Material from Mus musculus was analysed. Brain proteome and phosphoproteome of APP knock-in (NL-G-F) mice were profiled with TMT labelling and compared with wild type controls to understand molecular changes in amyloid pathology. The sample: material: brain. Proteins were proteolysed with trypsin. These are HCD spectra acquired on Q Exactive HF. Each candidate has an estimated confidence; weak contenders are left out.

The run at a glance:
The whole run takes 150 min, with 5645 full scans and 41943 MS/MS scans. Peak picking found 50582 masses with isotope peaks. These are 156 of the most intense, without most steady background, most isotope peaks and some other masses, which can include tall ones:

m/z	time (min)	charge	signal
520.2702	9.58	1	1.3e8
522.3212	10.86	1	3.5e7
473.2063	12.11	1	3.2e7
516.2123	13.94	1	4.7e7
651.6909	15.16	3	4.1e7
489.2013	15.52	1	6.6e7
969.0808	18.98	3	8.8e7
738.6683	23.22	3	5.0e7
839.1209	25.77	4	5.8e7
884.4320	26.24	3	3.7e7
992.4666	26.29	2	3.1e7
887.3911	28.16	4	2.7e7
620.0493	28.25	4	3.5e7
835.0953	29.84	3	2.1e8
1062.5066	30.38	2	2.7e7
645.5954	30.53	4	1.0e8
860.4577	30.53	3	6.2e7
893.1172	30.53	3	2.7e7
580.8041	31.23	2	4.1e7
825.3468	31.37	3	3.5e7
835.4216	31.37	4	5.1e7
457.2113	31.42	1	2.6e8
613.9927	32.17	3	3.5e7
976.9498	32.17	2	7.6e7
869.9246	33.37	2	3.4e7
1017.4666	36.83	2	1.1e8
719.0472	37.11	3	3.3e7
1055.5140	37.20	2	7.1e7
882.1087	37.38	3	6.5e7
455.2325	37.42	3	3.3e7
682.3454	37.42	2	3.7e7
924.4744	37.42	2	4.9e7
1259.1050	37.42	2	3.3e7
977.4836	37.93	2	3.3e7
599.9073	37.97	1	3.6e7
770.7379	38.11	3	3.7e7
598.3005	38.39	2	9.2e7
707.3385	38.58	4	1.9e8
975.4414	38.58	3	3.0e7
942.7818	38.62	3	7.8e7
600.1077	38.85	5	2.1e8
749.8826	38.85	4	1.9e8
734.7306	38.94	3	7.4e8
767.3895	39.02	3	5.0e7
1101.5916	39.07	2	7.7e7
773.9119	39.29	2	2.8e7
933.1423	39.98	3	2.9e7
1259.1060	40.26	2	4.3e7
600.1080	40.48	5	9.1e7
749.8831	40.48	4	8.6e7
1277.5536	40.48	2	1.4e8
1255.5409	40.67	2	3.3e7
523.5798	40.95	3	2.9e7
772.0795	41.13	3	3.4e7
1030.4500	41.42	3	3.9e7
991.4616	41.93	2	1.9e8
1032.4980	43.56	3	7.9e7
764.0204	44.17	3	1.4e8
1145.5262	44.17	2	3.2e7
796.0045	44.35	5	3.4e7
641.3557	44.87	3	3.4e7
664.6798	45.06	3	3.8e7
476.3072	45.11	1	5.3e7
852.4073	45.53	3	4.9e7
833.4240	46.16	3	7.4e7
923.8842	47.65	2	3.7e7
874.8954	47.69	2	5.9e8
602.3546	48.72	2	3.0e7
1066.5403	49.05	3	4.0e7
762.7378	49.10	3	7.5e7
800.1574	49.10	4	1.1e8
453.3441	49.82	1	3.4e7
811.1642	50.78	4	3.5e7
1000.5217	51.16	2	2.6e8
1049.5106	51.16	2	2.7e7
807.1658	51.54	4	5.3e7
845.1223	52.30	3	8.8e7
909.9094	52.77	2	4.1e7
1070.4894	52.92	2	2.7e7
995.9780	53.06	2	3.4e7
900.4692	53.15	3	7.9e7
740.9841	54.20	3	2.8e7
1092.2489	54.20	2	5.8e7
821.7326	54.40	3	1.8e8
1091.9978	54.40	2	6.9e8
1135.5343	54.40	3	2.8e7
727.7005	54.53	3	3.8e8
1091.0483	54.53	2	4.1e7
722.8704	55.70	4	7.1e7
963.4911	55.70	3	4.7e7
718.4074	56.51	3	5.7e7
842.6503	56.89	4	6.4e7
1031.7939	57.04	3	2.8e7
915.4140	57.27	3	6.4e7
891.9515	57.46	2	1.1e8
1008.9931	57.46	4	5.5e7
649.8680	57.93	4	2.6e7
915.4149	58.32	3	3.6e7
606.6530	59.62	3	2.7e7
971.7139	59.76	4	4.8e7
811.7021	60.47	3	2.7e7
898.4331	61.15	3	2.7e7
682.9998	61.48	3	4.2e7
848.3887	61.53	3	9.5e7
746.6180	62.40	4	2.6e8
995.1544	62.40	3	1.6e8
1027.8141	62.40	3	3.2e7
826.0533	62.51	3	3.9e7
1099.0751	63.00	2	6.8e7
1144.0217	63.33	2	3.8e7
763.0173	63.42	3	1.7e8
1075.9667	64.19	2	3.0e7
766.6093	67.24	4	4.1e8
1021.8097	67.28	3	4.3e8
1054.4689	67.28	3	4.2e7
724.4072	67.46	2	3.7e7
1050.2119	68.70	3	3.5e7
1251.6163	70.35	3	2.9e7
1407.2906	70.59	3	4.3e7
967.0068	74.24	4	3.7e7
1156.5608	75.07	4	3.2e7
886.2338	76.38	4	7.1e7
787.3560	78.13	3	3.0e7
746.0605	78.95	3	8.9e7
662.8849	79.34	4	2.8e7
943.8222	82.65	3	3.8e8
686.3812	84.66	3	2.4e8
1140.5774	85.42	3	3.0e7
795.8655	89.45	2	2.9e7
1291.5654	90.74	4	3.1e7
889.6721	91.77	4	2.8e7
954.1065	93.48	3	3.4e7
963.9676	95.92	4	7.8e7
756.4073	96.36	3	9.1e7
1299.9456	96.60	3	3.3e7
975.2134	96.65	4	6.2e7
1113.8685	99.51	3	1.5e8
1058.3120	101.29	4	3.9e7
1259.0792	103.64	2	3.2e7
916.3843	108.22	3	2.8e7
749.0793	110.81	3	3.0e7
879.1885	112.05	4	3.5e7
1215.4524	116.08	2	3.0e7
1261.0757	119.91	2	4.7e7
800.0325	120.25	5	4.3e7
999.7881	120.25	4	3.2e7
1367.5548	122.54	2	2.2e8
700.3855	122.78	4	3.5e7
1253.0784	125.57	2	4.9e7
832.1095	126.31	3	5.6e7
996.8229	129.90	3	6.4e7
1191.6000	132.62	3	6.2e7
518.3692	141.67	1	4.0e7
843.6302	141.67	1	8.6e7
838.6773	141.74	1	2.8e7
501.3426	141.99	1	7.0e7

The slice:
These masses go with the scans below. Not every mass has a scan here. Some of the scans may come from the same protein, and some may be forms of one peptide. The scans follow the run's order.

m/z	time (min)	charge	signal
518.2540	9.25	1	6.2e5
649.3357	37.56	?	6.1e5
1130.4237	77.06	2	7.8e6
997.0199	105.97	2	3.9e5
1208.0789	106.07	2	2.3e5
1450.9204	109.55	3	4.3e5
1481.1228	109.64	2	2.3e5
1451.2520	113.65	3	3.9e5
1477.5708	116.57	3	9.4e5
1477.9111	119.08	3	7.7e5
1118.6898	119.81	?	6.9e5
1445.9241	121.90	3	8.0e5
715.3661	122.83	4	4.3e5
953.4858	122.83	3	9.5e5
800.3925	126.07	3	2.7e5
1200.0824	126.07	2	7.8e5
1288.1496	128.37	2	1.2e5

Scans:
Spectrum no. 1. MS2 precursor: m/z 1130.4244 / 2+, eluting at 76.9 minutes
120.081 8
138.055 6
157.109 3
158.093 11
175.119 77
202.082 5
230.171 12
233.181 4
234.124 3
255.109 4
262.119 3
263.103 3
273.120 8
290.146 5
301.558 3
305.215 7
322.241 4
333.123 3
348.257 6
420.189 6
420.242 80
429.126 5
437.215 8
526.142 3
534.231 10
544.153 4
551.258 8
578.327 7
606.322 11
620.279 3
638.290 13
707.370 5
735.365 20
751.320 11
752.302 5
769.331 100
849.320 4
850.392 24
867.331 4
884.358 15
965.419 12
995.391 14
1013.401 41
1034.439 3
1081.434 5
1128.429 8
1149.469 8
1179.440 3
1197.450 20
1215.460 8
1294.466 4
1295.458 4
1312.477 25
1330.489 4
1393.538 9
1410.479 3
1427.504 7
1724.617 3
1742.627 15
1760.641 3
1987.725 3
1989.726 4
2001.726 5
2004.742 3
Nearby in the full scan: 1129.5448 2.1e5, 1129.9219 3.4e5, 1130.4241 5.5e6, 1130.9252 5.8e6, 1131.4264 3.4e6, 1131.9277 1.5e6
Peak assignments: y1 +R (175.119), y2 +D (290.146), y3 +F (437.215), y4 +N (551.258), y5 +S (638.290), y6 +M (769.331), y7 +D (884.358), y8 +E (1013.401), y9 +D (1128.429), b1 +(tmtpro)-D (420.242), b2 +W (606.322), b3 +E (735.365), b4 +D (850.392), b5 +D (965.419), y1-H2O (157.109), y1-NH3 (158.093), y2-NH3 (273.120), y3-NH3 (420.189), y4-NH3 (534.231), y5-H2O (620.279), y6-H2O (751.320), y6-NH3 (752.302), y7-NH3 (867.331), y8-H2O (995.391), y10-H3PO4 (1197.450), y11-H3PO4 (1312.477), y12-H3PO4 (1427.504), y14-H3PO4 (1742.627), b6-H3PO4 (1034.439), b7-H3PO4 (1149.469), b9-H3PO4 (1393.538), a2 (578.327), a3 (707.370), precursor-H3PO4++ (1081.434), internal-SN (202.082), internal-NF-CO (234.124), internal-NF (262.119), internal-FD (263.103), internal-MSN (333.123), imm(F) (120.081), whole tag (305.215)
Proposed peptide: (tmtpro)-DWEDDS(ph)DEDMSNFDR (prob. 99%)
Protein: Prostaglandin E synthase 3 (Ptges3, Q9R0Q7)

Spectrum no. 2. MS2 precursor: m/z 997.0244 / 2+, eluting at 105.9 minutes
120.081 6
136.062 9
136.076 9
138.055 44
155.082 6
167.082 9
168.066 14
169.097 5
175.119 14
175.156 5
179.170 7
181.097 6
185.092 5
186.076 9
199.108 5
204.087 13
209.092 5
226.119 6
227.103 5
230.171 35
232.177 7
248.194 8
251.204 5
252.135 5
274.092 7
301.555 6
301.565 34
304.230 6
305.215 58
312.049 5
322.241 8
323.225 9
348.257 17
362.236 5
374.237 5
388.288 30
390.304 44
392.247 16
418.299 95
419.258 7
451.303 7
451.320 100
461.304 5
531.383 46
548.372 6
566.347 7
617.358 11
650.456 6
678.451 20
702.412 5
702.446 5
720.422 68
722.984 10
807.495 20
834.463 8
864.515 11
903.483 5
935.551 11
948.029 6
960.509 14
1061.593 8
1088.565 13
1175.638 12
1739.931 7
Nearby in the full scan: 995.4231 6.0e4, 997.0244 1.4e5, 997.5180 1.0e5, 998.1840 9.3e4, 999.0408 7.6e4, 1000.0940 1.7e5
Peak assignments: y1 +K(tmtpro) (451.320), y2 +D (566.347), y4 +PG (720.422), y5 +N (834.463), b1 +(tmtpro)-L (418.299), b2 +L (531.383), b3 +F (678.451), b4 +E (807.495), b5 +G (864.515), b6 +A (935.551), y4-H2O (702.412), y6-H3PO4 (903.483), y7-H3PO4 (960.509), y9-H3PO4 (1088.565), b8-H3PO4 (1061.593), b9-H3PO4 (1175.638), a1 (390.304), a3 (650.456), precursor-H3PO4++ (948.029), internal-PG (155.082), imm(F) (120.081), whole tag (305.215)
Proposed peptide: (tmtpro)-LLFEGAGS(ph)NPGDK(tmtpro) (prob. 99%)
Protein: V-type proton ATPase subunit d 1 (Atp6v0d1, P51863)

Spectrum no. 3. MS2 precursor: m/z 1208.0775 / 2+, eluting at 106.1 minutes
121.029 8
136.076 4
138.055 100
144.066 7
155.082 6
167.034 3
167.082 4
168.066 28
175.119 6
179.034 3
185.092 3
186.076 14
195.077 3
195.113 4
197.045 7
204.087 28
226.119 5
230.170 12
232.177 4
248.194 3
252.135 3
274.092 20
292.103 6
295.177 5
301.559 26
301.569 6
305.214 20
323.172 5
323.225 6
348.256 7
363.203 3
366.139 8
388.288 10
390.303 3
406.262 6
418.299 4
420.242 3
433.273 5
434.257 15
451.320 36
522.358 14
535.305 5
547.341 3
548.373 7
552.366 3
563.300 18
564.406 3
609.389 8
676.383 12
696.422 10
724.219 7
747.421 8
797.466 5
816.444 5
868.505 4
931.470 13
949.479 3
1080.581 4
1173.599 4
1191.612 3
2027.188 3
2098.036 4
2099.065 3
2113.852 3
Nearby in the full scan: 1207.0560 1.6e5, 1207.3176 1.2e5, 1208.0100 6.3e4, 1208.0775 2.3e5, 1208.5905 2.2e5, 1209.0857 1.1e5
Peak assignments: y1 +K(tmtpro) (451.320), y2 +A (522.358), y3 +S (609.389), y4 +S (696.422), y5 +T (797.466), y6 +A (868.505), b1 +(tmtpro)-E (434.257), b2 +E (563.300), b3 +L (676.383), b4 +A (747.421), y8-CH4SO (1080.581), b5-H3PO4 (816.444), b6-H3PO4 (931.470), b8-H3PO4 (1173.599), a1 (406.262), a2 (535.305), whole tag (305.214)
Proposed peptide: (tmtpro)-EELAS(ph)DLEEM(ox)ATSSAK(tmtpro) (prob. 98%)
Protein: Nucleolar protein 56 (Nop56, Q9D6Z1)

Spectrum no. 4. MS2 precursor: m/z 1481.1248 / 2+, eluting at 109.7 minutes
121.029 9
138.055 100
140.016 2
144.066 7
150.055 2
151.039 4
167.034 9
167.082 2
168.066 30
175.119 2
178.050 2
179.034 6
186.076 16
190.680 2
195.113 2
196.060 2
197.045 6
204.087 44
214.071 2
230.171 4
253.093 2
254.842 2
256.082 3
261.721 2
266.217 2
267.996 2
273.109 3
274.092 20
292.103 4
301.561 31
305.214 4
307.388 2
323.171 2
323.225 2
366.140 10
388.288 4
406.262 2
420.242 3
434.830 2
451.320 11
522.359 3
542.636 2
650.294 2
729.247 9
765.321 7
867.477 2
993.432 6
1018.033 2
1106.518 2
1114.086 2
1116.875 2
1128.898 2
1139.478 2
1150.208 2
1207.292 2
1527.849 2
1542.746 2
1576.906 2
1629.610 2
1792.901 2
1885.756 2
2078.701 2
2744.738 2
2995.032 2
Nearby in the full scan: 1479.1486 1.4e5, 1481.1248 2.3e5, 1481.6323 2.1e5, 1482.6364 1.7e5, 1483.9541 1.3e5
Peak assignments: y1 +K(tmtpro) (451.320), y2 +A (522.359), y5 +SEE (867.477), b1 +(tmtpro)-D (420.242), b3 +DD (650.294), b4 +D (765.321), b6 +ID (993.432), b7 +L (1106.518), whole tag (305.214)
Proposed peptide: (tmtpro)-DDDDIDLFGS(ph)DDEEESEEAK(tmtpro) (prob. 65%); or (tmtpro)-DDDDIDLFGSDDEEES(ph)EEAK(tmtpro) (prob. 25%)
Protein: Elongation factor 1-beta (Eef1b, O70251)

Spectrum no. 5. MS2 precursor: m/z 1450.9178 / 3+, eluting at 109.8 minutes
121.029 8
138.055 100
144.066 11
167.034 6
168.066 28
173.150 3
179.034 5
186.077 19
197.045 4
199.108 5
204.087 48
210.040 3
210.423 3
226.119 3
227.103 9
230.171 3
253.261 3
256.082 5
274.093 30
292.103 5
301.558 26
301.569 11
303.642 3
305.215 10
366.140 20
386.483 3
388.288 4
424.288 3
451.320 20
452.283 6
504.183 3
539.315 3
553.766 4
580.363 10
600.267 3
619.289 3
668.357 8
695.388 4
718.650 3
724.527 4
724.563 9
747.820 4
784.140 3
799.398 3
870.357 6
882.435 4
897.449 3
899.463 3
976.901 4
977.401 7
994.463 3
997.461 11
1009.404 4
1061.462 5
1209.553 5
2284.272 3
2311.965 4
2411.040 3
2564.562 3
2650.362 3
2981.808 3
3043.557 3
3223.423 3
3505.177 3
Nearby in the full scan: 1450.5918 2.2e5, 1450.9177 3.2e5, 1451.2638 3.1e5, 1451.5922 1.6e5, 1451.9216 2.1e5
Peak assignments: y1 +K(tmtpro) (451.320), y2 +E (580.363), y3 +D (695.388), y5 +SD (897.449), b1 +(tmtpro)-F (452.283), b2 +S (539.315), b3 +E (668.357), b4 +M (799.398), b6 +M(ox)D (1061.462), y6-H2O (994.463), y8-H3PO4 (1209.553), b5-CH4SO (882.435), b6-CH4SO (997.461), a1 (424.288), whole tag (305.215)
Proposed peptide: (tmtpro)-FSEMM(ox)DHMGGDEDVDLPEVDGADDDS(ph)QDSDDEK(tmtpro) selected as M+1 (prob. 55%); or (tmtpro)-FSEMM(ox)DHMGGDEDVDLPEVDGADDDSQDS(ph)DDEK(tmtpro) selected as M+1 (prob. 30%)
Protein: Prostaglandin E synthase 3 (Ptges3, Q9R0Q7)

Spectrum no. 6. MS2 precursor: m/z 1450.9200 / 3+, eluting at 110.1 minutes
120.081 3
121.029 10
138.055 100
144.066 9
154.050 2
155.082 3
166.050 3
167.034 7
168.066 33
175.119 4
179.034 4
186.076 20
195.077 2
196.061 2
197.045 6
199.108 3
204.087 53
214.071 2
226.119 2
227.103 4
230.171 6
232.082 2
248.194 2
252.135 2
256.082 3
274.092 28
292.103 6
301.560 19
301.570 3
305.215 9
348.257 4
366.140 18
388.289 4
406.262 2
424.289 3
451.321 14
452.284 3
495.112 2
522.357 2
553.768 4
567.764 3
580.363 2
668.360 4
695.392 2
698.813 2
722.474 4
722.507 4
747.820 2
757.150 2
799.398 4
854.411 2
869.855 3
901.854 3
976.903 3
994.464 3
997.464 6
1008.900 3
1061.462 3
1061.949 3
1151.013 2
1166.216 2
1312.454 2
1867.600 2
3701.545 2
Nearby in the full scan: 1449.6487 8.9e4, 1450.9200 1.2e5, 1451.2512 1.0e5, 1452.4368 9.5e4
Peak assignments: y1 +K(tmtpro) (451.321), y2 +E (580.363), y3 +D (695.392), b1 +(tmtpro)-F (452.284), b3 +SE (668.360), b4 +M (799.398), b6 +M(ox)D (1061.462), b13++ (901.854), b15++ +VD (1008.900), y6-H3PO4 (994.464), y17-H3PO4++ (1061.949), b6-CH4SO (997.464), a1 (424.289), imm(F) (120.081), whole tag (305.215)
Proposed peptide: (tmtpro)-FSEMM(ox)DHMGGDEDVDLPEVDGADDDSQDS(ph)DDEK(tmtpro) selected as M+1 (prob. 70%); or (tmtpro)-FSEMM(ox)DHMGGDEDVDLPEVDGADDDS(ph)QDSDDEK(tmtpro) selected as M+1 (prob. 15%)
Protein: Prostaglandin E synthase 3 (Ptges3, Q9R0Q7)

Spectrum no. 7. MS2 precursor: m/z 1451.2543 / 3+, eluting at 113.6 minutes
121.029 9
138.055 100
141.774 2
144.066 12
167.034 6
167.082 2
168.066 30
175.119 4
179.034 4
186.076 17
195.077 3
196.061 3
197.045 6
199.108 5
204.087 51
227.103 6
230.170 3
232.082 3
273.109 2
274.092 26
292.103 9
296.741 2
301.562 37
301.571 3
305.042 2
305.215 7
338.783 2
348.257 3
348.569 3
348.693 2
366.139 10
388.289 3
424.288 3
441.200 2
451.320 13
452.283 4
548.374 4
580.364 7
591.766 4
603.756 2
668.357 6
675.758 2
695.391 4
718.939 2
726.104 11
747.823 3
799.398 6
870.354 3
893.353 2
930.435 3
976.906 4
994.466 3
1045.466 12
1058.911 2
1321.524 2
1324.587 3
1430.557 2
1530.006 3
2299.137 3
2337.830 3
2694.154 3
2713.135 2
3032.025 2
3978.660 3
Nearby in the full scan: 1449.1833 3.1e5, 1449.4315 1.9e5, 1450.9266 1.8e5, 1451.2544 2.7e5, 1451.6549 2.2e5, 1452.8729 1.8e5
Peak assignments: y1 +K(tmtpro) (451.320), y2 +E (580.364), y3 +D (695.391), b1 +(tmtpro)-F (452.283), b3 +SE (668.357), b4 +M (799.398), b5 +M (930.435), b6 +D (1045.466), b7++ +H (591.766), y6-H3PO4 (994.466), y9-H3PO4 (1324.587), y22-H3PO4 (2694.154), a1 (424.288), whole tag (305.215)
Proposed peptide: (tmtpro)-FSEMMDHM(ox)GGDEDVDLPEVDGADDDSQDS(ph)DDEK(tmtpro) selected as M+2 (prob. 75%); or (tmtpro)-FSEMMDHM(ox)GGDEDVDLPEVDGADDDS(ph)QDSDDEK(tmtpro) selected as M+2 (prob. 15%)
Protein: Prostaglandin E synthase 3 (Ptges3, Q9R0Q7)

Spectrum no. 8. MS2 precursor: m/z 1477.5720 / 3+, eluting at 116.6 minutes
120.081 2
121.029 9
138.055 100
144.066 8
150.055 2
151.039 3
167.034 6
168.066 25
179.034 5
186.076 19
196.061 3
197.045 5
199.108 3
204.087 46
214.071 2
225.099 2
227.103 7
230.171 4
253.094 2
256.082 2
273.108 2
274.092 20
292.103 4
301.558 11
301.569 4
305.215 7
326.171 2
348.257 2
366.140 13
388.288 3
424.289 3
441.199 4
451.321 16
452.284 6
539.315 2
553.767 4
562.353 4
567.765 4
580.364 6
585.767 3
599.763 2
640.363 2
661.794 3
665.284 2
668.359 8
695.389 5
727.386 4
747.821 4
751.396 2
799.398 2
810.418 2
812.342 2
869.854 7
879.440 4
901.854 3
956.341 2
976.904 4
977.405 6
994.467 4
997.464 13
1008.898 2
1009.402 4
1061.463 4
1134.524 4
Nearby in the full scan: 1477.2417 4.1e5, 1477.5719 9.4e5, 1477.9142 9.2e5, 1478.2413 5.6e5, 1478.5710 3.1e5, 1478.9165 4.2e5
Peak assignments: y1 +K(tmtpro) (451.321), y2 +E (580.364), y3 +D (695.389), y4 +D (810.418), b1 +(tmtpro)-F (452.284), b2 +S (539.315), b3 +E (668.359), b4 +M (799.398), b6 +M(ox)D (1061.463), b7++ +H (599.763), b8++ +M (665.284), b13++ (901.854), b15++ +VD (1008.898), y2-H2O (562.353), y5-H3PO4 (879.440), y6-H3PO4 (994.467), b6-CH4SO (997.464), b7-CH4SO (1134.524), a1 (424.289), a3 (640.363), imm(F) (120.081), whole tag (305.215), b15++ M+1 (1009.402)
Proposed peptide: (tmtpro)-FSEMM(ox)DHMGGDEDVDLPEVDGADDDS(ph)QDS(ph)DDEK(tmtpro) selected as M+1 (prob. 80%); or other (prob. 20%)
Protein: Prostaglandin E synthase 3 (Ptges3, Q9R0Q7), if the peptide is right

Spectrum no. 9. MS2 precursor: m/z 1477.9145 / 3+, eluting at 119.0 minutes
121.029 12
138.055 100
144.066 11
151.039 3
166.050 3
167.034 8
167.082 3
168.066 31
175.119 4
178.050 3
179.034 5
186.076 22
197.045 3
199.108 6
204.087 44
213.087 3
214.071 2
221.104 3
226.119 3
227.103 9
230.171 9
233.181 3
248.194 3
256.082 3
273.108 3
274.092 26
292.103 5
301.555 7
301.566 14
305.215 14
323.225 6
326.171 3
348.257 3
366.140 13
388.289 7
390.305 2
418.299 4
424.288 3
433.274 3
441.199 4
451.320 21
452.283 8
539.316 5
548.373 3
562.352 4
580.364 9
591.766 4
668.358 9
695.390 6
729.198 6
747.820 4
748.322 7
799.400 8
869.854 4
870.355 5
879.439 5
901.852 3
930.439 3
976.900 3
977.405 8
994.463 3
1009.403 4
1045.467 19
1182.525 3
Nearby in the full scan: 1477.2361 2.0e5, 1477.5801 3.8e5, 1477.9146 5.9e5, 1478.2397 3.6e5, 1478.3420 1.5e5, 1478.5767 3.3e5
Peak assignments: y1 +K(tmtpro) (451.320), y2 +E (580.364), y3 +D (695.390), b1 +(tmtpro)-F (452.283), b2 +S (539.316), b3 +E (668.358), b4 +M (799.400), b5 +M (930.439), b6 +D (1045.467), b7 +H (1182.525), b7++ (591.766), b13++ (901.852), y2-H2O (562.352), y5-H3PO4 (879.439), y6-H3PO4 (994.463), a1 (424.288), internal-DLP (326.171), internal-PEVD (441.199), whole tag (305.215)
Proposed peptide: (tmtpro)-FSEMMDHM(ox)GGDEDVDLPEVDGADDDS(ph)QDS(ph)DDEK(tmtpro) selected as M+2 (prob. 90%)
Protein: Prostaglandin E synthase 3 (Ptges3, Q9R0Q7)

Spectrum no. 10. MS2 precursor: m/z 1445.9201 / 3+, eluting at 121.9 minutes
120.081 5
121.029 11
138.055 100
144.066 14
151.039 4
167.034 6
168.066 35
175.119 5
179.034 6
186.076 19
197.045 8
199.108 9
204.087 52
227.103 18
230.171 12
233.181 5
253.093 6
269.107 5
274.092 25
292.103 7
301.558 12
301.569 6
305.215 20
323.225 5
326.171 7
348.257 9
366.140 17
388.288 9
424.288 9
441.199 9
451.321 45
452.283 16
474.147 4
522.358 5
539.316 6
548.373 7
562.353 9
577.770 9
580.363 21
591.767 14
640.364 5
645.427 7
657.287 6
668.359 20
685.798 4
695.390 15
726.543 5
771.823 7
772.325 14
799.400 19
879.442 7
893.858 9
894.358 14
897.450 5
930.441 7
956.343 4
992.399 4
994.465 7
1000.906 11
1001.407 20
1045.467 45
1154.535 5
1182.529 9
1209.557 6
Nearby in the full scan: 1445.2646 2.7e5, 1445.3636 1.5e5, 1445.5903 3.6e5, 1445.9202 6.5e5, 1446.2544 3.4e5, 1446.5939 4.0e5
Peak assignments: y1 +K(tmtpro) (451.321), y2 +E (580.363), y3 +D (695.390), y5 +SD (897.450), b1 +(tmtpro)-F (452.283), b2 +S (539.316), b3 +E (668.359), b4 +M (799.400), b5 +M (930.441), b6 +D (1045.467), b7 +H (1182.529), b7++ (591.767), b8++ +M (657.287), b9++ +G (685.798), b11++ +GD (771.823), b13++ +ED (893.858), b15++ +VD (1000.906), y2-H2O (562.353), y5-H2O (879.442), y6-H2O (994.465), y8-H3PO4 (1209.557), a1 (424.288), a3 (640.364), a7 (1154.535), internal-DLP (326.171), internal-PEVD (441.199), imm(F) (120.081), whole tag (305.215), b11++ M+1 (772.325), b13++ M+1 (894.358), b15++ M+1 (1001.407)
Proposed peptide: (tmtpro)-FSEMMDHMGGDEDVDLPEVDGADDDS(ph)QDSDDEK(tmtpro) selected as M+2 (prob. 55%); or (tmtpro)-FSEMMDHMGGDEDVDLPEVDGADDDSQDS(ph)DDEK(tmtpro) selected as M+2 (prob. 45%)
Protein: Prostaglandin E synthase 3 (Ptges3, Q9R0Q7)

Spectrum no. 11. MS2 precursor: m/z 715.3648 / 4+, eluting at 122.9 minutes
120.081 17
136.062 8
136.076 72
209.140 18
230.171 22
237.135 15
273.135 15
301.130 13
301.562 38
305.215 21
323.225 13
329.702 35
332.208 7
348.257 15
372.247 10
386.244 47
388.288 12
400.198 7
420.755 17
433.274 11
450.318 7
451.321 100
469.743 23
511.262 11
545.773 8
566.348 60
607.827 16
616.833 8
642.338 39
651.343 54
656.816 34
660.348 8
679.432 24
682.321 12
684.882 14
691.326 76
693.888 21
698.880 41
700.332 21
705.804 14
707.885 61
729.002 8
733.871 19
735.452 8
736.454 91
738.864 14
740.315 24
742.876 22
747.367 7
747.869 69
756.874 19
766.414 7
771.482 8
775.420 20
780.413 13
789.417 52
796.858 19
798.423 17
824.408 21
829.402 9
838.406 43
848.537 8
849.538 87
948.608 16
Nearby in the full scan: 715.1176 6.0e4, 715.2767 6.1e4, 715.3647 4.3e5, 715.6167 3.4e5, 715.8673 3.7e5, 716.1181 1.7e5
Peak assignments: y1 +K(tmtpro) (451.321), y2 +D (566.348), y3 +L (679.432), y4 +G (736.454), y5 +L (849.538), y6 +V (948.608), b1 +(tmtpro)-Q (433.274), b9++ (705.804), b3-H3PO4++ (329.702), b4-H3PO4 (771.482), b4-H3PO4++ (386.244), b5-H3PO4++ (469.743), b9-H3PO4++ (656.816), b10-H3PO4++ (700.332), b10-H2O++ (740.315), b11-H3PO4++ (756.874), b11-H2O++ (796.858), b12-H3PO4++ (838.406), internal-HV-CO (209.140), internal-HV (237.135), internal-YH-CO (273.135), internal-YH (301.130), internal-YHV (400.198), imm(Y) (136.076), whole tag (305.215)
Proposed peptide: (tmtpro)-QRS(ph)LS(ph)TSGESLYHVLGLDK(tmtpro) (prob. 85%); or (tmtpro)-QRS(ph)LSTS(ph)GESLYHVLGLDK(tmtpro) (prob. 5%); or (tmtpro)-QRS(ph)LST(ph)SGESLYHVLGLDK(tmtpro) (prob. 5%)
Protein: DnaJ homolog subfamily C member 5 (Dnajc5, P60904)

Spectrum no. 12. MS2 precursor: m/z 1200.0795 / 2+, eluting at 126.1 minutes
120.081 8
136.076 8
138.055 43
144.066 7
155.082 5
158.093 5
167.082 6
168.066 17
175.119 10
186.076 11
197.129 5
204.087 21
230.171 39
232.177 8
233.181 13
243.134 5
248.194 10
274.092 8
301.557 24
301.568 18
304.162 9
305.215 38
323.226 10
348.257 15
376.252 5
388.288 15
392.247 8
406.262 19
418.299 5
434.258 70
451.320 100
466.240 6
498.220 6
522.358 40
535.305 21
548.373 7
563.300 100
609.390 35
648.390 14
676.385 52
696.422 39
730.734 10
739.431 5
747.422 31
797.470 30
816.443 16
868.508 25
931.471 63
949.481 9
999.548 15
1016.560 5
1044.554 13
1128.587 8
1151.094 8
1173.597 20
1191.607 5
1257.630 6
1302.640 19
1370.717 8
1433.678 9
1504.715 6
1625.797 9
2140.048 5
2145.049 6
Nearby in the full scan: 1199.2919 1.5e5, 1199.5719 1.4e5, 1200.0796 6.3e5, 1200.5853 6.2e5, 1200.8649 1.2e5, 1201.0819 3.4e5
Against scan 3, the neutral mass is about 16.00 Da lighter. The peaks in common include scan 3's b3, b4, y1, y2, y3, y4, y5 and y6.
Peak assignments: y1 +K(tmtpro) (451.320), y2 +A (522.358), y3 +S (609.390), y4 +S (696.422), y5 +T (797.470), y6 +A (868.508), y7 +M (999.548), y8 +E (1128.587), y9 +E (1257.630), y10 +L (1370.717), b1 +(tmtpro)-E (434.258), b2 +E (563.300), b3 +L (676.385), b4 +A (747.422), y13-H3PO4 (1625.797), b5-H3PO4 (816.443), b6-H3PO4 (931.471), b7-H3PO4 (1044.554), b8-H3PO4 (1173.597), b9-H3PO4 (1302.640), b10-H3PO4 (1433.678), b11-H3PO4 (1504.715), a1 (406.262), a2 (535.305), a3 (648.390), precursor-H3PO4++ (1151.094), internal-EL (243.134), whole tag (305.215)
Proposed peptide: (tmtpro)-EELAS(ph)DLEEMATSSAK(tmtpro) (prob. 99%)
Protein: Nucleolar protein 56 (Nop56, Q9D6Z1)

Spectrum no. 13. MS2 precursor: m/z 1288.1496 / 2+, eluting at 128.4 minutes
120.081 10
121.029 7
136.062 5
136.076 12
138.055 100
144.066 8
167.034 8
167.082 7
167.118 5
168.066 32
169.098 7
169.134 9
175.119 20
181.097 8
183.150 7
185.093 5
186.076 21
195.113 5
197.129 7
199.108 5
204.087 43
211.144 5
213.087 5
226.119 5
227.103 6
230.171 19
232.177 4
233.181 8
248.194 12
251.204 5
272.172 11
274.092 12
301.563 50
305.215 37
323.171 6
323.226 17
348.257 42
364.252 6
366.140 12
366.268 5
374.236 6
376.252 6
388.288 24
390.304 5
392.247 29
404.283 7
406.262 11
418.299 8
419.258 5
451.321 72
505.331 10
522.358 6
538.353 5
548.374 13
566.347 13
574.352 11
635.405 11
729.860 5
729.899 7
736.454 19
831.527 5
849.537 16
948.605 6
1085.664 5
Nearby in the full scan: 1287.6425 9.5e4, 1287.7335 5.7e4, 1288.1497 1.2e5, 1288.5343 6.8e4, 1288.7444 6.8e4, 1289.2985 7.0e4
Peak assignments: y1 +K(tmtpro) (451.321), y2 +D (566.347), y4 +GL (736.454), y5 +L (849.537), y6 +V (948.605), y7 +H (1085.664), b1 +(tmtpro)-S (392.247), b2 +L (505.331), y5-H2O (831.527), b3-H3PO4 (574.352), a1 (364.252), imm(Y) (136.076), whole tag (305.215)
Proposed peptide: (tmtpro)-SLS(ph)TSGESLY(ph)HVLGLDK(tmtpro) selected as M+1 (prob. 25%); or (tmtpro)-SLS(ph)T(ph)SGESLYHVLGLDK(tmtpro) selected as M+1 (prob. 20%); or (tmtpro)-SLS(ph)TS(ph)GESLYHVLGLDK(tmtpro) selected as M+1 (prob. 20%); or (tmtpro)-SLS(ph)TSGES(ph)LYHVLGLDK(tmtpro) selected as M+1 (prob. 10%); or other (prob. 25%)
Protein: DnaJ homolog subfamily C member 5 (Dnajc5, P60904), if the peptide is right

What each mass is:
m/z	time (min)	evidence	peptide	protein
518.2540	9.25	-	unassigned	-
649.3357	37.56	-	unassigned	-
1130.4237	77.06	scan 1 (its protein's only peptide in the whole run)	(tmtpro)-DWEDDS(ph)DEDMSNFDR	Ptges3 (rests on one peptide)
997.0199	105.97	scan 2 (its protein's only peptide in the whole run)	(tmtpro)-LLFEGAGS(ph)NPGDK(tmtpro)	Atp6v0d1 (rests on one peptide)
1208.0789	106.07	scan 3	(tmtpro)-EELAS(ph)DLEEM(ox)ATSSAK(tmtpro)	Nop56
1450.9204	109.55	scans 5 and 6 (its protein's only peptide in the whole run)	(tmtpro)-FSEMM(ox)DHMGGDEDVDLPEVDGADDDSQDS(ph)DDEK(tmtpro) selected as M+1 (site uncertain)	Ptges3 (rests on one peptide)
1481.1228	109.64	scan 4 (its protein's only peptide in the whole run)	(tmtpro)-DDDDIDLFGS(ph)DDEEESEEAK(tmtpro) (site uncertain)	Eef1b (rests on one peptide)
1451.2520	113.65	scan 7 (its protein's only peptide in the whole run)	(tmtpro)-FSEMMDHM(ox)GGDEDVDLPEVDGADDDSQDS(ph)DDEK(tmtpro) selected as M+2 (site uncertain)	Ptges3 (rests on one peptide)
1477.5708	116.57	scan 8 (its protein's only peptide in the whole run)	(tmtpro)-FSEMM(ox)DHMGGDEDVDLPEVDGADDDS(ph)QDS(ph)DDEK(tmtpro) selected as M+1 (uncertain)	Ptges3, if the peptide is right (rests on one peptide)
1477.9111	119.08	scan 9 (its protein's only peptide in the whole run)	(tmtpro)-FSEMMDHM(ox)GGDEDVDLPEVDGADDDS(ph)QDS(ph)DDEK(tmtpro) selected as M+2	Ptges3 (rests on one peptide)
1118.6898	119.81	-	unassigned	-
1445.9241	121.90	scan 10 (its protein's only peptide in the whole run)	(tmtpro)-FSEMMDHMGGDEDVDLPEVDGADDDS(ph)QDSDDEK(tmtpro) selected as M+2 (site uncertain)	Ptges3 (rests on one peptide)
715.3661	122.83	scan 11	(tmtpro)-QRS(ph)LS(ph)TSGESLYHVLGLDK(tmtpro) (site uncertain)	Dnajc5
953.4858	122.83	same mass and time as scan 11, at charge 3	(tmtpro)-QRS(ph)LS(ph)TSGESLYHVLGLDK(tmtpro) (site uncertain)	Dnajc5
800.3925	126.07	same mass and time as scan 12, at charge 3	(tmtpro)-EELAS(ph)DLEEMATSSAK(tmtpro)	Nop56
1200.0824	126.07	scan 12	(tmtpro)-EELAS(ph)DLEEMATSSAK(tmtpro)	Nop56
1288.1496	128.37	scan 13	(tmtpro)-SLS(ph)TSGESLY(ph)HVLGLDK(tmtpro) selected as M+1 (only a guess)	Dnajc5, if the peptide is right

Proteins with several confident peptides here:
- Scans 1, 5, 6, 7, 9 and 10: 2 peptides of Prostaglandin E synthase 3 (Ptges3, Q9R0Q7). These scans cover residues 108-155 of its 160 residues. Scan 8 may belong here too.